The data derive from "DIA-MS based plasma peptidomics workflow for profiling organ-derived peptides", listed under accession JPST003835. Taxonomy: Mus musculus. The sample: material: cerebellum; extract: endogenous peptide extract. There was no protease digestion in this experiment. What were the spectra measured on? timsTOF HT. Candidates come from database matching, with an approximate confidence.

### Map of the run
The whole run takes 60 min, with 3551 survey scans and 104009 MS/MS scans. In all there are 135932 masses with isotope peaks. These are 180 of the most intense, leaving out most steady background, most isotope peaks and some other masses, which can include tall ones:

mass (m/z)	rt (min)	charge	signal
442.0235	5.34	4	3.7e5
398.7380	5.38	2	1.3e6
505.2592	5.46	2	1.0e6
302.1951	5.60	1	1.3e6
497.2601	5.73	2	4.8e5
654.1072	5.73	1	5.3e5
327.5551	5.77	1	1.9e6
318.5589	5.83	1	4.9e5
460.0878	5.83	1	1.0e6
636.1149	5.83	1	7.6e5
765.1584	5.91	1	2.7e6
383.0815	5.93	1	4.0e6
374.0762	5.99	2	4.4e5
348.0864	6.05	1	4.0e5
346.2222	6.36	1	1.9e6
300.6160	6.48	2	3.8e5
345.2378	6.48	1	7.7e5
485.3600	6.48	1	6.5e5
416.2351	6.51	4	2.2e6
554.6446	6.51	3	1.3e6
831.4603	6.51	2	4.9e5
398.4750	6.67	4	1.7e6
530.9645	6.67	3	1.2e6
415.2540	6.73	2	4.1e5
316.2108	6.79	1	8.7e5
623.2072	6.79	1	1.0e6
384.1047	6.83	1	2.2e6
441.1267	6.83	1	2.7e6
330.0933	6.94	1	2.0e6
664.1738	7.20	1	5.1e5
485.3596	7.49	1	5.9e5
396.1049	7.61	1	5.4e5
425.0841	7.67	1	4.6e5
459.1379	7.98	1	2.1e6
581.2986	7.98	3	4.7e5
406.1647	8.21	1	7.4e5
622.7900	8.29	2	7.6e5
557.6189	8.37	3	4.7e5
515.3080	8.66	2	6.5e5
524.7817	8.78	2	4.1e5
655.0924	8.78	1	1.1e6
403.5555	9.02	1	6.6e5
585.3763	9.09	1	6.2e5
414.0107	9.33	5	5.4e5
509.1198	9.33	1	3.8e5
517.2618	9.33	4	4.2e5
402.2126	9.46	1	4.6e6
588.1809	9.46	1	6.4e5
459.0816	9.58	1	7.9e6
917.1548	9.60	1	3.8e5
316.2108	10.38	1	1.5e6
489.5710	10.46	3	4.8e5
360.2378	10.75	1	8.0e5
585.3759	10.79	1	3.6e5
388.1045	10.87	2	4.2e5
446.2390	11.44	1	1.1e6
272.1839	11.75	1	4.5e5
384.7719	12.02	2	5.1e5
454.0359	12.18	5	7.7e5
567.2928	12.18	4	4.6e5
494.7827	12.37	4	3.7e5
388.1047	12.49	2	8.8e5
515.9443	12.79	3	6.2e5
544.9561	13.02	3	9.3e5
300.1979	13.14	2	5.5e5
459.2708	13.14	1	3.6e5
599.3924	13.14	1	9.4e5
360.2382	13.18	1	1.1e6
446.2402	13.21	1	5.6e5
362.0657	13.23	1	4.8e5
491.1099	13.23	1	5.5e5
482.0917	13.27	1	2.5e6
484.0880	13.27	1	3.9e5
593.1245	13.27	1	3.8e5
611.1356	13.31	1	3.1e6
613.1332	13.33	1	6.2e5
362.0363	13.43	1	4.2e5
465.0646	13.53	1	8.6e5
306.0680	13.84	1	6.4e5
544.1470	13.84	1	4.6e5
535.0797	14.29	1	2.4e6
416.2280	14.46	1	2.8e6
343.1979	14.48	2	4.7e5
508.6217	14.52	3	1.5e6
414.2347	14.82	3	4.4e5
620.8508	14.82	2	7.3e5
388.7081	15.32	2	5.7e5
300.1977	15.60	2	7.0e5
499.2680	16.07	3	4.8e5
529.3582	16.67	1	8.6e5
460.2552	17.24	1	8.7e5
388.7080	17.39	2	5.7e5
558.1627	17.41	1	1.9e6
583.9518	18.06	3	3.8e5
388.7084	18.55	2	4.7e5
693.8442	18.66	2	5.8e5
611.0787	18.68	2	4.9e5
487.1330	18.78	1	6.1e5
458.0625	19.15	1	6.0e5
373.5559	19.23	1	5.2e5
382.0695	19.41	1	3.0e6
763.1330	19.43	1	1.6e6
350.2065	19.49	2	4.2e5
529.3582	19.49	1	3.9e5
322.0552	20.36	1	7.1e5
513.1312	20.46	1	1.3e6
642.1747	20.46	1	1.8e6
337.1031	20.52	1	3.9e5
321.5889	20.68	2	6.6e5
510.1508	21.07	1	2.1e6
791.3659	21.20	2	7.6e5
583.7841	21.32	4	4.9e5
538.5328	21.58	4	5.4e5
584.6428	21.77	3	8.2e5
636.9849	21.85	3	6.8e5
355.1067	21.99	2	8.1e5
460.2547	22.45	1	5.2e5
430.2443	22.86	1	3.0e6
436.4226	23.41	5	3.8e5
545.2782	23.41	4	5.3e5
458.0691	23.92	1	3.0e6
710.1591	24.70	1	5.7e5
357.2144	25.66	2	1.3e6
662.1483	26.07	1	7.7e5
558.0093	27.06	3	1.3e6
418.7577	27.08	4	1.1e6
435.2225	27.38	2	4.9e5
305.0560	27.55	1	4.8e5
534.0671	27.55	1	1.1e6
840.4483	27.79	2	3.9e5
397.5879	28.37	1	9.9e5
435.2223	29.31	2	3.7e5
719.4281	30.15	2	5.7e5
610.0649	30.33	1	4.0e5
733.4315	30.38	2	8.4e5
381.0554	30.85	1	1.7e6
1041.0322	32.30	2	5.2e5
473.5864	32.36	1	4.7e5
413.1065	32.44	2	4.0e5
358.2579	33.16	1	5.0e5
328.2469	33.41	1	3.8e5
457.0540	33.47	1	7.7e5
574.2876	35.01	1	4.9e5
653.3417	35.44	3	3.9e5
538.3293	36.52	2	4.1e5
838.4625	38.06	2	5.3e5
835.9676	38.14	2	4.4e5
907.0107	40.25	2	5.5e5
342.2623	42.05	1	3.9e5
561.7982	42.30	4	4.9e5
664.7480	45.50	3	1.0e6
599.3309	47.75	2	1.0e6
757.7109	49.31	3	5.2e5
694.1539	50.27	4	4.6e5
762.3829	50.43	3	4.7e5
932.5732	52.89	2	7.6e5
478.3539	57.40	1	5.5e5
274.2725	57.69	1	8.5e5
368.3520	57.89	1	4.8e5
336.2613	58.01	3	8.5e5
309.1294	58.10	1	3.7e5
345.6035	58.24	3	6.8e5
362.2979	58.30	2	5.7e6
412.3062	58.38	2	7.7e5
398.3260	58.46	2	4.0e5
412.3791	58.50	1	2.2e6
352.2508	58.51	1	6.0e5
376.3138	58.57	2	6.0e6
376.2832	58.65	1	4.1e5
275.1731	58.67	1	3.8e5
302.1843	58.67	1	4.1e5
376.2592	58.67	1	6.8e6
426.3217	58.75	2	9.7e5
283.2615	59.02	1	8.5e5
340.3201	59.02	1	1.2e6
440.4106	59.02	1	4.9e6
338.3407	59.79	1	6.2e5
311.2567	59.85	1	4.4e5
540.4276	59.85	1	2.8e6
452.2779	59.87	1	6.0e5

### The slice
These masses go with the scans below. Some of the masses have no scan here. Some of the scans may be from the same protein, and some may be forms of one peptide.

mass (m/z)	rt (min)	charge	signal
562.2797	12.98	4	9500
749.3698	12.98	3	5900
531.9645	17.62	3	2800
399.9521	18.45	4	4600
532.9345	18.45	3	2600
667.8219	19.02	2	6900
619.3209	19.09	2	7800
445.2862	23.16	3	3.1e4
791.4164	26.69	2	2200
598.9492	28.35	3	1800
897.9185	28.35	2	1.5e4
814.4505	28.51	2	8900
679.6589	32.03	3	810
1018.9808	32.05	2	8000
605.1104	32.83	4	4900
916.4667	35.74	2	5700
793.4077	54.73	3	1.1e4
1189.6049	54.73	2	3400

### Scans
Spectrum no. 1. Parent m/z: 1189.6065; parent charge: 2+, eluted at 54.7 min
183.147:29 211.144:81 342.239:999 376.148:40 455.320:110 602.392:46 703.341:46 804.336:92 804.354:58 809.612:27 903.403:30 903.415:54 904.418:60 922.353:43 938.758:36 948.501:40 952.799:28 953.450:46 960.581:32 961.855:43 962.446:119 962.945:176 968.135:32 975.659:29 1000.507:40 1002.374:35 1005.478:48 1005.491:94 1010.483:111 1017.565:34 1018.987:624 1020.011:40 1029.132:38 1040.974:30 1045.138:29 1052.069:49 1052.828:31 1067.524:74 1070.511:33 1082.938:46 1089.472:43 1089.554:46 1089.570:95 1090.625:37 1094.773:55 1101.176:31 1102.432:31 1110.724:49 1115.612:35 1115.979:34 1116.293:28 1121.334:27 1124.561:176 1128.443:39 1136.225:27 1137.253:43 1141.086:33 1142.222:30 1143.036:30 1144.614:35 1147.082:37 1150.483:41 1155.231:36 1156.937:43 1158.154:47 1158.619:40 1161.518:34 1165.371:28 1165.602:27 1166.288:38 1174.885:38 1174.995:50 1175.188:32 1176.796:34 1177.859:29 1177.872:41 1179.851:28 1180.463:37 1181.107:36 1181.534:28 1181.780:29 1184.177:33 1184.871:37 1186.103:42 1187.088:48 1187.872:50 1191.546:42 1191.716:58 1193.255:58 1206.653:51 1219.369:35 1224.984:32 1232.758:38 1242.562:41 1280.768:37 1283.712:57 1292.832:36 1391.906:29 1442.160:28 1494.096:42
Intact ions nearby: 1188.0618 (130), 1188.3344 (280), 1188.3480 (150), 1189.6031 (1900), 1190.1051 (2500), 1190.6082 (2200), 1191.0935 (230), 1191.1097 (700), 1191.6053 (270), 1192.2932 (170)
Fragment annotation: 342.239 (y3+), 455.320 (y4+), 602.392 (y5+), 960.581 (y8+), 1089.570 (y19++), 804.336 (b7+), 903.415 (b8+), 1089.472 (b10+), 962.446 (b17++), 1018.987 (b18++), 1067.524 (b19++), 953.450 (b17-H2O++), 1010.483 (b18-NH3++), 1181.107 (p-NH3++), 211.144 (internal IP), 376.148 (internal PYD), 904.418 (b8+ iso1), 962.945 (b17++ iso1)
Call: AEPYDDIVGETVEKTEFIPLL 90%
From: Microtubule-associated protein 4 (Map4, P27546)

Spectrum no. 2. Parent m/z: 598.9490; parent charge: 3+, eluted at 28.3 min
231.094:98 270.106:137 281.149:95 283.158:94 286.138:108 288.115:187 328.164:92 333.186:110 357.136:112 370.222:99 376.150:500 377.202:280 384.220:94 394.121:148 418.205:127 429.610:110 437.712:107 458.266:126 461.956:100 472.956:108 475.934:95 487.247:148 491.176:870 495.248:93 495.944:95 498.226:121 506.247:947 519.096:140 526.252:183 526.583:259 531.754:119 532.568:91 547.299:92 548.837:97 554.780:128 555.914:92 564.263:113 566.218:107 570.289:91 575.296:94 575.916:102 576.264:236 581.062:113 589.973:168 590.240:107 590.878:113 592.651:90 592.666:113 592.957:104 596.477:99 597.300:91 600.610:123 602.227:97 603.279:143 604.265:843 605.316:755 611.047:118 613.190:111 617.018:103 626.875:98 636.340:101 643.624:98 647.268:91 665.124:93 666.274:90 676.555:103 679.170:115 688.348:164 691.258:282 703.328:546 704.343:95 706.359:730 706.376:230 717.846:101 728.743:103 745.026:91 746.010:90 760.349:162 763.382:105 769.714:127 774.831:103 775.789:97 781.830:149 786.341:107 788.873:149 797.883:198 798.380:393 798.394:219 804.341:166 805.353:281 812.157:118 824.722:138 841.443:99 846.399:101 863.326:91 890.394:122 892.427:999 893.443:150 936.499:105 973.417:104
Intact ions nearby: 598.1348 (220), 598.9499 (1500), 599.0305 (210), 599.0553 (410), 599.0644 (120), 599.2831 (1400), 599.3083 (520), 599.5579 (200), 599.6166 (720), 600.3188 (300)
Compared with scan 1, this peptide measures about 583.37 Da lighter. Recurring here: scan 1's b7+. Shifted by that mass, divided by the ion's charge: that scan's y8+ to 377.202 (y3+ here), y19++ to 797.883 (y14++ here).
Fragment annotation: 377.202 (y3+), 506.247 (y4+), 605.316 (y5+), 706.359 (y6+), 418.205 (y7++), 892.427 (y8+), 797.883 (y14++), 691.258 (b6+), 804.341 (b7+), 231.094 (y2-H2O+), 688.348 (y6-H2O+), 437.712 (y8-H2O++), 487.247 (y9-H2O++), 788.873 (y14-H2O++), 786.341 (b7-H2O+), 286.138 (internal VGE), 376.150 (internal PYD), 491.176 (internal PYDD), 604.265 (internal PYDDI), 703.328 (internal PYDDIV)
Call: AEPYDDIVGETVEKTE 99%
From: Microtubule-associated protein 4 (Map4, P27546)

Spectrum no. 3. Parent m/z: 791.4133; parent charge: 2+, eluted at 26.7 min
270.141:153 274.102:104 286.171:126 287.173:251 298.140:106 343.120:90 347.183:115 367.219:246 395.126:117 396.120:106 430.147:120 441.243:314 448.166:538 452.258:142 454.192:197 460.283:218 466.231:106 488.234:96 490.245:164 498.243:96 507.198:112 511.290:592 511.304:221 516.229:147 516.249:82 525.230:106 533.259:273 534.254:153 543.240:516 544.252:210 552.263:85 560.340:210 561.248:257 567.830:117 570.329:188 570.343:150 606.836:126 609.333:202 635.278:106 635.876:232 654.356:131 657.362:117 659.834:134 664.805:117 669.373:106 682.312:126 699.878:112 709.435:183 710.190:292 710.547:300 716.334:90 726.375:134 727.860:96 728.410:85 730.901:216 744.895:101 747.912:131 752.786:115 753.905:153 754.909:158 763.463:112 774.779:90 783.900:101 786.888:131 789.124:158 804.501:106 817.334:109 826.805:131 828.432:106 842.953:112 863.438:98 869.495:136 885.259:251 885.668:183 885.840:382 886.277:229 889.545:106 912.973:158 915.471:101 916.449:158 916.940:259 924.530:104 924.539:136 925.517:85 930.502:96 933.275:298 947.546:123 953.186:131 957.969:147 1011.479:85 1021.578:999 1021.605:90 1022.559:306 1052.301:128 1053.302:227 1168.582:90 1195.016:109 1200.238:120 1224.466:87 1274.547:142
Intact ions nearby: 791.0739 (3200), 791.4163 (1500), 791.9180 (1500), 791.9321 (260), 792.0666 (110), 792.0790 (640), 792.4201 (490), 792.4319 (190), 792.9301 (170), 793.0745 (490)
Fragment annotation: 286.171 (y3+), 570.329 (y5+), 657.362 (y6+), 924.530 (y9+), 1021.578 (y10+), 511.290 (y10++), 567.830 (y11++), 747.912 (y15++), 448.166 (b5+), 561.248 (b6+), 1168.582 (b12+), 753.905 (b15++), 343.120 (b4-H2O+), 430.147 (b5-H2O+), 543.240 (b6-H2O+), 744.895 (b15-H2O++), 274.102 (internal SAD)
Call: SSADSLPGPISRQPLG 99%
From: Nuclear receptor coactivator 5 (Ncoa5, Q91W39)

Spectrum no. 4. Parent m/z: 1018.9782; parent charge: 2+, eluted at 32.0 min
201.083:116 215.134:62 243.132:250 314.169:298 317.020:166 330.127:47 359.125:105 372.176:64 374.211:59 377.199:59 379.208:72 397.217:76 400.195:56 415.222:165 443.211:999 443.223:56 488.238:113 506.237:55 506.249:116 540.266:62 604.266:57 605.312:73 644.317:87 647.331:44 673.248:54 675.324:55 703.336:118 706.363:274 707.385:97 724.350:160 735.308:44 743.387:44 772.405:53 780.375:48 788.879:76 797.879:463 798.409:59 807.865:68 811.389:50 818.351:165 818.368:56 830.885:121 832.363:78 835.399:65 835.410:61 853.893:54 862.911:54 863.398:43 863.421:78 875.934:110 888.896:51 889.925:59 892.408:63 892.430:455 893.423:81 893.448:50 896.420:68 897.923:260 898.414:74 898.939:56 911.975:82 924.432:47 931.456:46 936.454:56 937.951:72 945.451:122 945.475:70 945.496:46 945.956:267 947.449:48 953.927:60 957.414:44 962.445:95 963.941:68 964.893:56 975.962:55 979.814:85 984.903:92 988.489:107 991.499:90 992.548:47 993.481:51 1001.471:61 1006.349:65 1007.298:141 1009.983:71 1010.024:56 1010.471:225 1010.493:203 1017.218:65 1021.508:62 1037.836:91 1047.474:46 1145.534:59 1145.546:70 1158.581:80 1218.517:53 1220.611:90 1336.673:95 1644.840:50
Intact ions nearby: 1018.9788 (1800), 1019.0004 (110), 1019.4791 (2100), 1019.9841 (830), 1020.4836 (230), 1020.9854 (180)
Compared with scan 2, the neutral mass is about 242.12 Da heavier. The peaks in common include scan 2's y3+, y4+, y5+, y6+, y8+ and y14++.
Fragment annotation: 377.199 (y3+), 506.249 (y4+), 605.312 (y5+), 706.363 (y6+), 835.399 (y7+), 892.430 (y8+), 991.499 (y9+), 797.879 (y14++), 897.923 (y16++), 962.445 (y17++), 243.132 (b2+), 314.169 (b3+), 443.211 (b4+), 540.266 (b5+), 703.336 (b6+), 818.351 (b7+), 1145.534 (b10+), 945.451 (b17++), 488.238 (y4-H2O+), 818.368 (y7-NH3+), 788.879 (y14-H2O++), 853.893 (y15-NH3++), 888.896 (y16-H2O++), 953.927 (y17-NH3++), 936.454 (b17-H2O++), 1009.983 (p-H2O++), 1010.471 (p-NH3++), 330.127 (internal EAE), 945.956 (b17++ iso1)
Call: LEAEPYDDIVGETVEKTE 99%
From: Microtubule-associated protein 4 (Map4, P27546)

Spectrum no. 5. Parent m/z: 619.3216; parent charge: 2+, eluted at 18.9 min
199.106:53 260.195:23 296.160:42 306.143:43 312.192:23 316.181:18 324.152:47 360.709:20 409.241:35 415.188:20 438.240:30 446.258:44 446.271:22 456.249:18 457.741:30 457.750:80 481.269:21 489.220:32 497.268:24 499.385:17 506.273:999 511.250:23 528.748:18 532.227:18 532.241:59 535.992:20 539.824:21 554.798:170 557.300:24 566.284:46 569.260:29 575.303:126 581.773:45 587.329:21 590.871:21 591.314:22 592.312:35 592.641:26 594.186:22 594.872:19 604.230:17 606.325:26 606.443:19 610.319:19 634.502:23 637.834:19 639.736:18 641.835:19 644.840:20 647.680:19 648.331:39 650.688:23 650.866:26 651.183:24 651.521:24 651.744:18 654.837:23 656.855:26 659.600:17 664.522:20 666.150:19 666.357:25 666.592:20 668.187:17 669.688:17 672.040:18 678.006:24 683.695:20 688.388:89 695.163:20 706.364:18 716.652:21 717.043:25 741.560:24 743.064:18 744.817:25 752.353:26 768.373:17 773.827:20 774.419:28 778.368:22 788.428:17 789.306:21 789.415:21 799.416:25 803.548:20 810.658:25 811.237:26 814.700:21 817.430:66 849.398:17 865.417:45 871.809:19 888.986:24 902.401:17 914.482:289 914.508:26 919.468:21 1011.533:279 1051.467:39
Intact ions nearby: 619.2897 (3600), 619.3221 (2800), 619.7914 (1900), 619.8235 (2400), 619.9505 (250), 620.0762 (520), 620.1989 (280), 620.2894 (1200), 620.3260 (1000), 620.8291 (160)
Fragment annotation: 260.195 (y2+), 446.258 (y4+), 575.303 (y5+), 688.388 (y6+), 817.430 (y7+), 914.482 (y8+), 457.741 (y8++), 1011.533 (y9+), 506.273 (y9++), 554.798 (y10++), 324.152 (b3+), 849.398 (b8+), 799.416 (y7-H2O+), 497.268 (y9-H2O++), 306.143 (b3-H2O+), 532.241 (b5-H2O+), 199.106 (a2+), 296.160 (a3+), 610.319 (p-H2O++), 566.284 (internal PPEIE)
Call: EPPPEIEGEIK 99%
From: Microtubule-associated protein 4 (Map4, P27546)

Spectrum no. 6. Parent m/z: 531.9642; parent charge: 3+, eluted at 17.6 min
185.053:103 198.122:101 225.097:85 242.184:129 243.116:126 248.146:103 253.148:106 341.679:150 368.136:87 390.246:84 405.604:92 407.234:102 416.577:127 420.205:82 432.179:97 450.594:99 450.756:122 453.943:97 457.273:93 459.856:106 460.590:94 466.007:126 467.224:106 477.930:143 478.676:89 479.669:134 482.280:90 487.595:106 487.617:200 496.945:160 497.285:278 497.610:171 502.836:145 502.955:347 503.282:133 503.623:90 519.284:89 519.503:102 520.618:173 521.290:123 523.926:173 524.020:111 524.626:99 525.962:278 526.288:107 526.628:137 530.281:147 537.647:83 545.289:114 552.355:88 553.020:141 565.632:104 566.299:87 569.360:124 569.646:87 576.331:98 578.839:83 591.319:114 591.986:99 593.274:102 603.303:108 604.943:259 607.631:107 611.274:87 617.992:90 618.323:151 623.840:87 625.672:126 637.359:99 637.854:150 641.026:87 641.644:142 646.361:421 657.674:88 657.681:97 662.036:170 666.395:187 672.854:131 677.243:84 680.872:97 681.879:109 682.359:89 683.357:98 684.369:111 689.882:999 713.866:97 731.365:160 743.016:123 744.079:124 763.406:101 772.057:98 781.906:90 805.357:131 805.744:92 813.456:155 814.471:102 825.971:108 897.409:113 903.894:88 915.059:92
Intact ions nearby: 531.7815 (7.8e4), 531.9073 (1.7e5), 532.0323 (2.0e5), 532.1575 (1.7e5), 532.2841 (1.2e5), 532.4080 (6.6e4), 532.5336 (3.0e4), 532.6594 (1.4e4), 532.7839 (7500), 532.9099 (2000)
Fragment annotation: 666.395 (y5+), 813.456 (y6+), 407.234 (y6++), 521.290 (y8++), 646.361 (y10++), 689.882 (y11++), 502.955 (y12+++), 682.359 (b6+), 341.679 (b6++), 637.359 (y10-H2O++), 637.854 (y10-NH3++), 680.872 (y11-H2O++), 198.122 (b2-H2O+), 763.406 (b7-H2O+), 525.962 (p-H2O+++), 526.288 (p-NH3+++), 467.224 (internal SHIE), 526.628 (p-NH3+++ iso1)
Call: SKSHIEVFKRYLS 99%
From: Alpha-N-acetylgalactosaminidase (Naga, Q9QWR8)

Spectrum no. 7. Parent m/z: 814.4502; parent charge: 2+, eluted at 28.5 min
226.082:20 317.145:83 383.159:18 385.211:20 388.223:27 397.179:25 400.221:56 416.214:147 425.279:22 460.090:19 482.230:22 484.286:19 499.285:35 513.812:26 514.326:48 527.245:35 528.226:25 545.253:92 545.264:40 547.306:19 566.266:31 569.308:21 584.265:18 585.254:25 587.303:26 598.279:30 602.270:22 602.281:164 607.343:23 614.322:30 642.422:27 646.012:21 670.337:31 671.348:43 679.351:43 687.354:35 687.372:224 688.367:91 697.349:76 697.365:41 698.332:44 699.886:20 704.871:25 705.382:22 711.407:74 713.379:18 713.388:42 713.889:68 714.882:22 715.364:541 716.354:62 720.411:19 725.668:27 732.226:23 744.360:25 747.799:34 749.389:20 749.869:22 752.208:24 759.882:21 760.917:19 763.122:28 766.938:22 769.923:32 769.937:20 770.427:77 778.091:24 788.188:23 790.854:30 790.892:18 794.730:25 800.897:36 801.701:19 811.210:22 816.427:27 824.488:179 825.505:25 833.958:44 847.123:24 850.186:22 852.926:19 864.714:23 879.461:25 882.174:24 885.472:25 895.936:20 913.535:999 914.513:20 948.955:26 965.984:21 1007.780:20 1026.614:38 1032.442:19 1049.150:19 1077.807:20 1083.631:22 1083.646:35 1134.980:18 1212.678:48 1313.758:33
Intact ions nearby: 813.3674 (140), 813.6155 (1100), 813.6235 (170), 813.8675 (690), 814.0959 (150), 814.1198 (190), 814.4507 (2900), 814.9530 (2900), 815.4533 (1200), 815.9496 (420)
Fragment annotation: 514.326 (y5+), 642.422 (y6+), 913.535 (y9+), 1026.614 (y10+), 513.812 (y10++), 1083.646 (y11+), 1212.678 (y12+), 720.411 (y14++), 317.145 (b3+), 416.214 (b4+), 545.253 (b5+), 602.281 (b6+), 715.364 (b7+), 713.379 (b14++), 769.923 (b15++), 711.407 (y14-H2O++), 527.245 (b5-H2O+), 528.226 (b5-NH3+), 584.265 (b6-H2O+), 585.254 (b6-NH3+), 697.349 (b7-H2O+), 698.332 (b7-NH3+), 704.871 (b14-NH3++), 760.917 (b15-H2O++), 400.221 (internal PSSK), 425.279 (internal PTLL)
Call: TSQVEGIPSSKPTLLA 99%
From: Microtubule-associated protein 4 (Map4, P27546)

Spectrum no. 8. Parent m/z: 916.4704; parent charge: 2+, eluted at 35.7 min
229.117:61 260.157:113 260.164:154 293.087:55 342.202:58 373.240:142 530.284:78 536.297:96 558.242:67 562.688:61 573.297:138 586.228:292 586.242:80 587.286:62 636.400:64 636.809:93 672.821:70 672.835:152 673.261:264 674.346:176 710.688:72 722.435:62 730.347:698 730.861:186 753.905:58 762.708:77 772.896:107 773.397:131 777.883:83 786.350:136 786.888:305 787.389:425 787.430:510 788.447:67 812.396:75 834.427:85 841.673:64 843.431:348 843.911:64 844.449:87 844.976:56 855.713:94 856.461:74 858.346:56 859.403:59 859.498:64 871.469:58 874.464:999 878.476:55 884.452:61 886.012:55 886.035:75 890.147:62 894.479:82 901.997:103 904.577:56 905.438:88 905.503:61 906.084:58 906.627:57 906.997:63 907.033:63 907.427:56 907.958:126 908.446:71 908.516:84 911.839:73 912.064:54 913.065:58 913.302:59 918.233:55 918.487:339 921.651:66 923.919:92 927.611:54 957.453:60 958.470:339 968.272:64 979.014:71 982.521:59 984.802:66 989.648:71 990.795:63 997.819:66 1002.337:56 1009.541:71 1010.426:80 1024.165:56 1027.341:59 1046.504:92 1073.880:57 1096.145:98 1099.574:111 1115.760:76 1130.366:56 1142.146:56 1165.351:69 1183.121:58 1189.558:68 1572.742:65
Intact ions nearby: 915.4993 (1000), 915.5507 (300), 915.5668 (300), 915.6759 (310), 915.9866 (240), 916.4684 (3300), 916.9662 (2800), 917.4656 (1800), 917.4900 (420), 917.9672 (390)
Fragment annotation: 260.164 (y2+), 373.240 (y3+), 958.470 (y8+), 573.297 (b5+), 674.346 (b6+), 787.430 (b7+), 874.464 (b8+), 1099.574 (b10+), 672.835 (b12++), 730.347 (b13++), 786.888 (b14++), 843.431 (b15++), 856.461 (b8-H2O+), 777.883 (b14-H2O++), 834.427 (b15-H2O++), 907.958 (p-NH3++), 342.202 (internal DIL), 586.228 (internal PQNMD), 787.389 (b14++ iso1)
Call: STDLRTISPQNMDILQ 99%
From: Alpha-N-acetylgalactosaminidase (Naga, Q9QWR8)

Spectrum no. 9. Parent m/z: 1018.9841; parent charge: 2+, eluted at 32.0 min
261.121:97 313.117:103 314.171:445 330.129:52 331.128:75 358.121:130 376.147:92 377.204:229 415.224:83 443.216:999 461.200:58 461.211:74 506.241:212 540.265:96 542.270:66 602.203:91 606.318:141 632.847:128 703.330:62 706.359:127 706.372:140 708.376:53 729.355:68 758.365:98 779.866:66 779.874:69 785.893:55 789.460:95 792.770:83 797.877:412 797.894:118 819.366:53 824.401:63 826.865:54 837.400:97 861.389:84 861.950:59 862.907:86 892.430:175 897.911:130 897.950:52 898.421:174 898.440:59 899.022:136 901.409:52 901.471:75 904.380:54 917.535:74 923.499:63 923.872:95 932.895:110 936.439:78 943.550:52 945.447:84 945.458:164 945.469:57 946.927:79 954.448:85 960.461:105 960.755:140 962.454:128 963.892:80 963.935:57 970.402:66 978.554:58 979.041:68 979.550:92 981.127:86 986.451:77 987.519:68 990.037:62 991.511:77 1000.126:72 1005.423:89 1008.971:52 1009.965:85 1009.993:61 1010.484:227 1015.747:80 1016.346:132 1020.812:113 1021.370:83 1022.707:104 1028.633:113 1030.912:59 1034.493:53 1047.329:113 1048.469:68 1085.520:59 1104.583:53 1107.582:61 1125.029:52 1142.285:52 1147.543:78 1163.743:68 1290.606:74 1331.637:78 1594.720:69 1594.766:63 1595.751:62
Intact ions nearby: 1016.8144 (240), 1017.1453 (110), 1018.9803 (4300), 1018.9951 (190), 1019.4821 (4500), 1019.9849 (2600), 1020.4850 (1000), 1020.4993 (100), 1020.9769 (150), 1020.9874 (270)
The same precursor as scan 4 and at about the same time. Recurring here: that scan's y3+, y4+, y6+, y8+, y9+, y14++, y16++ and y17++.
Fragment annotation: 377.204 (y3+), 506.241 (y4+), 706.359 (y6+), 892.430 (y8+), 991.511 (y9+), 1104.583 (y10+), 1594.766 (y14+), 797.877 (y14++), 897.911 (y16++), 962.454 (y17++), 314.171 (b3+), 443.216 (b4+), 540.265 (b5+), 703.330 (b6+), 945.458 (b17++), 936.439 (b17-H2O++), 1009.965 (p-H2O++), 1010.484 (p-NH3++), 330.129 (internal EAE), 461.200 (internal AEPY), 898.421 (y16++ iso1)
Call: LEAEPYDDIVGETVEKTE 99%
From: Microtubule-associated protein 4 (Map4, P27546)

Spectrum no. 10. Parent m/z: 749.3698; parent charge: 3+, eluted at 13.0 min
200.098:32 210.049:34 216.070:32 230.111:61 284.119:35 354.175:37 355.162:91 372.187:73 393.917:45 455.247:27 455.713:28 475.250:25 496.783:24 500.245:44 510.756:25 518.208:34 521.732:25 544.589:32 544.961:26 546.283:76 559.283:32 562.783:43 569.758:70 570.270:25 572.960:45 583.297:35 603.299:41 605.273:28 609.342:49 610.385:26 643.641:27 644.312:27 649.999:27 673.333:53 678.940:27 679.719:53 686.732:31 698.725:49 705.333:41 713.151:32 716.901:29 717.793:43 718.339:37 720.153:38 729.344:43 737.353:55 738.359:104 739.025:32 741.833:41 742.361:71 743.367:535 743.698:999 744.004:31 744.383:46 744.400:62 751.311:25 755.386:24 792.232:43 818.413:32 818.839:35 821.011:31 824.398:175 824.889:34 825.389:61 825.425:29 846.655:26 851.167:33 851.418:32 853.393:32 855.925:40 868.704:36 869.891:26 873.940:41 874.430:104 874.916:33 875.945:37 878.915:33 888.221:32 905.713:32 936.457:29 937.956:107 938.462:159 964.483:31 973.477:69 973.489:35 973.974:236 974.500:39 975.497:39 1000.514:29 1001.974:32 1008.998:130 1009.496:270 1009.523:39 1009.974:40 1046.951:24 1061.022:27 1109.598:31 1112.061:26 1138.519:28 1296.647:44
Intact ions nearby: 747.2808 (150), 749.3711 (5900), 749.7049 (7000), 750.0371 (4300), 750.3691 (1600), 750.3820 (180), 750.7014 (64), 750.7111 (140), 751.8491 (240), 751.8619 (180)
Fragment annotation: 475.250 (y3+), 603.299 (y4+), 853.393 (y6+), 455.713 (y7++), 1138.519 (y9+), 569.758 (y9++), 605.273 (y10++), 824.398 (y14++), 873.940 (y15++), 937.956 (y16++), 973.477 (y17++), 1008.998 (y18++), 230.111 (b2+), 372.187 (b4+), 500.245 (b5+), 455.247 (b9++), 964.483 (b18++), 284.119 (b3-NH3+), 354.175 (b4-H2O+), 355.162 (b4-NH3+), 510.756 (b10-NH3++), 546.283 (b11-NH3++), 743.367 (p-H2O+++), 743.698 (p-NH3+++), 938.462 (y16++ iso1), 1009.496 (y18++ iso1)
Call: QTAAQVGRPQAPMGSYQRHY 99%
From: Nuclear receptor coactivator 5 (Ncoa5, Q91W39)

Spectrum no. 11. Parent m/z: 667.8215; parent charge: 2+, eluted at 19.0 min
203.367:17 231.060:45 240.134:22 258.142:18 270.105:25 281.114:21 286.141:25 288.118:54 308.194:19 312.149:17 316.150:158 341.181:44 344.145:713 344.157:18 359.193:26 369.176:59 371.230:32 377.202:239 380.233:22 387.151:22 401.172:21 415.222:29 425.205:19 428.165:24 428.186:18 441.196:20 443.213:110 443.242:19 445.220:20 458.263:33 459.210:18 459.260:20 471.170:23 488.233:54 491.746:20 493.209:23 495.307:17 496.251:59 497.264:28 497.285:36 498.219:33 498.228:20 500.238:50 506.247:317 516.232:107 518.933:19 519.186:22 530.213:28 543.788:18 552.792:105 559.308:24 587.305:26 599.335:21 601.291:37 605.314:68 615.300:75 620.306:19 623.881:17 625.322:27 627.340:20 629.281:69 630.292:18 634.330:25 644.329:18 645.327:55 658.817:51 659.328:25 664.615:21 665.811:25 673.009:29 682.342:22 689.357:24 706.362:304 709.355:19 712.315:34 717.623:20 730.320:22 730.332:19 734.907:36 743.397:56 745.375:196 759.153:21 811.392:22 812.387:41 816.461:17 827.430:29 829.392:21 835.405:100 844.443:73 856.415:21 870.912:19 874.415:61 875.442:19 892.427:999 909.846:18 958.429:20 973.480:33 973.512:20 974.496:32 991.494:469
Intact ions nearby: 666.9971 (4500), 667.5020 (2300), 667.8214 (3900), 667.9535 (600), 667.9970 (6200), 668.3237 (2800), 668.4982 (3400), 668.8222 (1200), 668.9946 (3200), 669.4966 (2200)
Relative to scan 2, the neutral mass is about 460.20 Da lighter. The peaks in common include that scan's y3+, y4+, y5+, y6+ and y8+. Moved by the same mass: that scan's b6+ to 231.060 (b2+ here), b7+ to 344.145 (b3+ here).
Fragment annotation: 377.202 (y3+), 506.247 (y4+), 605.314 (y5+), 706.362 (y6+), 835.405 (y7+), 892.427 (y8+), 991.494 (y9+), 496.251 (y9++), 552.792 (y10++), 231.060 (b2+), 344.145 (b3+), 443.213 (b4+), 500.238 (b5+), 629.281 (b6+), 730.320 (b7+), 829.392 (b8+), 958.429 (b9+), 359.193 (y3-H2O+), 488.233 (y4-H2O+), 587.305 (y5-H2O+), 874.415 (y8-H2O+), 973.480 (y9-H2O+), 543.788 (y10-H2O++), 425.205 (b4-H2O+), 712.315 (b7-H2O+), 811.392 (b8-H2O+), 316.150 (a3+), 415.222 (a4+), 658.817 (p-H2O++), 286.141 (internal VGE), 288.118 (internal GET), 458.263 (internal TVEK), 459.210 (internal ETVE)
Call: DDIVGETVEKTE 99%
From: Microtubule-associated protein 4 (Map4, P27546)

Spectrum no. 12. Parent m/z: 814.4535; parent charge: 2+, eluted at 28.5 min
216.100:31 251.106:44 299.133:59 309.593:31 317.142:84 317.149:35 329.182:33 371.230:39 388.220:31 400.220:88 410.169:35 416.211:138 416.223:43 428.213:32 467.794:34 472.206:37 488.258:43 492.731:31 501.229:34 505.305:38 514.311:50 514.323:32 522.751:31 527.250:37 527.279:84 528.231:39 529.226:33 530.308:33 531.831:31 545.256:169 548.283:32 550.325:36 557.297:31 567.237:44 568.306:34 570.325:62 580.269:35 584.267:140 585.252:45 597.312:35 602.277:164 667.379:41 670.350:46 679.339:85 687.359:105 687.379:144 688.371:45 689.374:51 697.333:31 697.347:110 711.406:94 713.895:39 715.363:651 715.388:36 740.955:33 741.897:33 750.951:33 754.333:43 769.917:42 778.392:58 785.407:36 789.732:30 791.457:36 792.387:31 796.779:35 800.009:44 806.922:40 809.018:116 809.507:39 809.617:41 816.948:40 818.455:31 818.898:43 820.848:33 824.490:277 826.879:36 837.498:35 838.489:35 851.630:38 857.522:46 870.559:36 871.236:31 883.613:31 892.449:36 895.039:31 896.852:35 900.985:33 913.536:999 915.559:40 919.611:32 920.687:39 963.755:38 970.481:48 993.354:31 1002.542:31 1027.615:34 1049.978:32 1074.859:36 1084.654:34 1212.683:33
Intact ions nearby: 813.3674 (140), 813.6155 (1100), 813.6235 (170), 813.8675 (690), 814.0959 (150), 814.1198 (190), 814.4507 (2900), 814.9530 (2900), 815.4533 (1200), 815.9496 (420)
The same precursor as scan 7 and at about the same time. Shared peaks include that scan's b4+, b5+, b6+, b7+, b15++, y5+, y9+ and y12+.
Fragment annotation: 514.323 (y5+), 913.536 (y9+), 1212.683 (y12+), 317.142 (b3+), 416.211 (b4+), 545.256 (b5+), 602.277 (b6+), 715.363 (b7+), 769.917 (b15++), 505.305 (y10-NH3++), 711.406 (y14-H2O++), 299.133 (b3-H2O+), 527.250 (b5-H2O+), 528.231 (b5-NH3+), 584.267 (b6-H2O+), 585.252 (b6-NH3+), 697.347 (b7-H2O+), 597.312 (b12-H2O++), 388.220 (a4+), 216.100 (internal SQ), 400.220 (internal PSSK)
Call: TSQVEGIPSSKPTLLA 90%
From: Microtubule-associated protein 4 (Map4, P27546)

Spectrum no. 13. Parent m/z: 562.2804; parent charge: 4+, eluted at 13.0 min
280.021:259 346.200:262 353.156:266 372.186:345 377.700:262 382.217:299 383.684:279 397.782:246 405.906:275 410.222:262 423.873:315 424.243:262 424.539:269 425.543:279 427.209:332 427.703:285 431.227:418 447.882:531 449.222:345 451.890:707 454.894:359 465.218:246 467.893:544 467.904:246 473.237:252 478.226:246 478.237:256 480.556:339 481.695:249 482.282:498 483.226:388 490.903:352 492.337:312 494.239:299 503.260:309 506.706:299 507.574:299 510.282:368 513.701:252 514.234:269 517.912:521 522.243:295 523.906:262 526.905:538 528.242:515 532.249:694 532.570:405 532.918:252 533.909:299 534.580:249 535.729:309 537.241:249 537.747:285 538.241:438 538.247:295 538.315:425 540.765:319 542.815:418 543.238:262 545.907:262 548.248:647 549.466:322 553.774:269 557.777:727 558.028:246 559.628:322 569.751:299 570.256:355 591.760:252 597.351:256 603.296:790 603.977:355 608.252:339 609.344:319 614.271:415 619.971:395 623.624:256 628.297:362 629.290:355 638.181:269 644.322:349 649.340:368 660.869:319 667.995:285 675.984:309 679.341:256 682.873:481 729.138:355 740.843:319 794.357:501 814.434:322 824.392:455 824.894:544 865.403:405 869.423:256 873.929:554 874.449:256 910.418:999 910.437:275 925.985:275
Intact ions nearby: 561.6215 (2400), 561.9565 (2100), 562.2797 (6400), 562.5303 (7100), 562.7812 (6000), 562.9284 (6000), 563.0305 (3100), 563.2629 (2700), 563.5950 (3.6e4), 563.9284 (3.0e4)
The same neutral mass as scan 10, at another charge and at about the same time. Shared peaks include that scan's b4+, y4+, y9++, y14++ and y15++.
Fragment annotation: 603.296 (y4+), 383.684 (y5++), 427.209 (y6++), 910.418 (y7+), 569.751 (y9++), 824.392 (y14++), 873.929 (y15++), 372.186 (b4+), 865.403 (y15-NH3++), 483.226 (b5-NH3+), 510.282 (b10-H2O++), 557.777 (p-H2O++++), 558.028 (p-NH3++++), 570.256 (y9++ iso1), 824.894 (y14++ iso1)
Call: QTAAQVGRPQAPMGSYQRHY 90%
From: Nuclear receptor coactivator 5 (Ncoa5, Q91W39)

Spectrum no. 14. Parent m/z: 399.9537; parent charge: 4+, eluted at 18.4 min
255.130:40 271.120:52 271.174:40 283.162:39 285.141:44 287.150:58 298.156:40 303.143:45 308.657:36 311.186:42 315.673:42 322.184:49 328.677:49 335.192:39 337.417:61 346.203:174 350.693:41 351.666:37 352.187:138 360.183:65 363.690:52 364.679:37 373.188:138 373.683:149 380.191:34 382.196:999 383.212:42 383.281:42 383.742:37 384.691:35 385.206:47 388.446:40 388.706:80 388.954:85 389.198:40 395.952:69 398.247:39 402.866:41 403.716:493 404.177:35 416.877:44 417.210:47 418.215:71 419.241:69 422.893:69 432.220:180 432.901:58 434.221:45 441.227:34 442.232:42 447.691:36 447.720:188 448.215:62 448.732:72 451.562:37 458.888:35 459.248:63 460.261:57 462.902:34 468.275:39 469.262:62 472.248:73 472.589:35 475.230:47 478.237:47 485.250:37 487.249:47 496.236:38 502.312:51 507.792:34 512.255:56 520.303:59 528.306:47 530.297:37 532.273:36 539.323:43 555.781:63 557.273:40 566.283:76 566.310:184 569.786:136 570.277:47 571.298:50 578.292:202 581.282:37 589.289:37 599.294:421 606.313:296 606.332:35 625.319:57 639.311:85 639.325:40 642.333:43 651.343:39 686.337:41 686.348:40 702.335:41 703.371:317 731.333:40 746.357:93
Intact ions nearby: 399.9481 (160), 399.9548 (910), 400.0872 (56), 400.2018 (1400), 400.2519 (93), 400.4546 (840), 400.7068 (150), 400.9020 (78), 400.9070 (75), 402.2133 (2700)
Fragment annotation: 303.143 (y2+), 459.248 (y3+), 606.313 (y4+), 703.371 (y5+), 352.187 (y5++), 475.230 (y7++), 402.866 (y9+++), 382.196 (b6++), 255.130 (b6+++), 447.720 (b7++), 496.236 (b8++), 569.786 (b9++), 380.191 (b9+++), 432.220 (b10+++), 589.289 (y4-NH3+), 686.337 (y5-NH3+), 315.673 (b5-H2O++), 746.357 (b6-NH3+), 373.188 (b6-H2O++), 373.683 (b6-NH3++), 639.311 (b10-NH3++), 532.273 (internal MPFR)
Call: FSRRTDMPFRFH 99%
From: Alpha-N-acetylgalactosaminidase (Naga, Q9QWR8)

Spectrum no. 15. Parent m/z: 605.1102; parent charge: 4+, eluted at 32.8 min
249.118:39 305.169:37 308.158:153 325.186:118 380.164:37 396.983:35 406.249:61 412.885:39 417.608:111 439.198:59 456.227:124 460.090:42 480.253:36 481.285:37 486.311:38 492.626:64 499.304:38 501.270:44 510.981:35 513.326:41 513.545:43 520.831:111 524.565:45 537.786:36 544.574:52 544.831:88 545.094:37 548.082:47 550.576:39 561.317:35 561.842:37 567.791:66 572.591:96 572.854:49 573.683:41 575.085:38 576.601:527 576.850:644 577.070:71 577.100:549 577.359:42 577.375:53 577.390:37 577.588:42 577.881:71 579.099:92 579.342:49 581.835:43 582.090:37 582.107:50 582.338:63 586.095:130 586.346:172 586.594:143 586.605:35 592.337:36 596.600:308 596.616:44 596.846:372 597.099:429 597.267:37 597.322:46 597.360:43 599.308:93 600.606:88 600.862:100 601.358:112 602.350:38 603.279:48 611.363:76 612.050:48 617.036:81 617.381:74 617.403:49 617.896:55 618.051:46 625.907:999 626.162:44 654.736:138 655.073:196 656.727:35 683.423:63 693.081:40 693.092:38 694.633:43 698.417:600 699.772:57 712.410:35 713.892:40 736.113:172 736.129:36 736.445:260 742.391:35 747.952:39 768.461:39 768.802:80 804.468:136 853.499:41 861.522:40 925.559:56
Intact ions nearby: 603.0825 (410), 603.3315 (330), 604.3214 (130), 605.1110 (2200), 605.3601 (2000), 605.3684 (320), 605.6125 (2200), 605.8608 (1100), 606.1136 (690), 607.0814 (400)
Fragment annotation: 520.831 (y9++), 577.375 (y10++), 625.907 (y11++), 417.608 (y11+++), 683.423 (y12++), 804.468 (y14++), 617.036 (y16+++), 654.736 (y17+++), 698.417 (y18+++), 736.113 (y19+++), 768.461 (y20+++), 576.601 (y20++++), 325.186 (b3+), 456.227 (b4+), 308.158 (b3-NH3+), 439.198 (b4-NH3+), 600.606 (p-H2O++++), 600.862 (p-NH3++++), 486.311 (internal LMIK), 576.850 (y20++++ iso1), 577.100 (y20++++ iso2), 577.881 (y10++ iso1), 655.073 (y17+++ iso1), 736.445 (y19+++ iso1), 768.802 (y20+++ iso1)
Call: NPLMIKINQDPLGIQGRRILK 99%
From: Alpha-N-acetylgalactosaminidase (Naga, Q9QWR8)

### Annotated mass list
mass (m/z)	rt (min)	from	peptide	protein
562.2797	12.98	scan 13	QTAAQVGRPQAPMGSYQRHY	Ncoa5
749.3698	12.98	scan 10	QTAAQVGRPQAPMGSYQRHY	Ncoa5
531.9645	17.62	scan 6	SKSHIEVFKRYLS	Naga
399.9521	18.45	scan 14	FSRRTDMPFRFH	Naga
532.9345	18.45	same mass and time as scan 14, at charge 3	FSRRTDMPFRFH	Naga
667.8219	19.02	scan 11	DDIVGETVEKTE	Map4
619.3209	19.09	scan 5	EPPPEIEGEIK	Map4
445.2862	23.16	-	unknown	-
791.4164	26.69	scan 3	SSADSLPGPISRQPLG	Ncoa5
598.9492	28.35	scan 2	AEPYDDIVGETVEKTE	Map4
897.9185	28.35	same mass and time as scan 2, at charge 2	AEPYDDIVGETVEKTE	Map4
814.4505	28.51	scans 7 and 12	TSQVEGIPSSKPTLLA	Map4
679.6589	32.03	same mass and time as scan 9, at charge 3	LEAEPYDDIVGETVEKTE	Map4
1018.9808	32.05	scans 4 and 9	LEAEPYDDIVGETVEKTE	Map4
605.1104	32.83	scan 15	NPLMIKINQDPLGIQGRRILK	Naga
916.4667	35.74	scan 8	STDLRTISPQNMDILQ	Naga
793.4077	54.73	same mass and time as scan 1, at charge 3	AEPYDDIVGETVEKTEFIPLL	Map4
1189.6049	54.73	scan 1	AEPYDDIVGETVEKTEFIPLL	Map4

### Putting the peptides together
- Scans 1, 2, 4, 5, 7, 9, 11 and 12: 6 peptides of Microtubule-associated protein 4 (Map4, P27546). These scans cover residues 12-22, 29-51 and 70-85 of its 1125 residues.
- Scans 3, 10 and 13: 2 peptides of Nuclear receptor coactivator 5 (Ncoa5, Q91W39). These scans cover residues 377-392 and 560-579 of its 579 residues.
- Scans 6, 8, 14 and 15: 4 peptides of Alpha-N-acetylgalactosaminidase (Naga, Q9QWR8). These scans cover residues 283-332 and 341-352 of its 415 residues.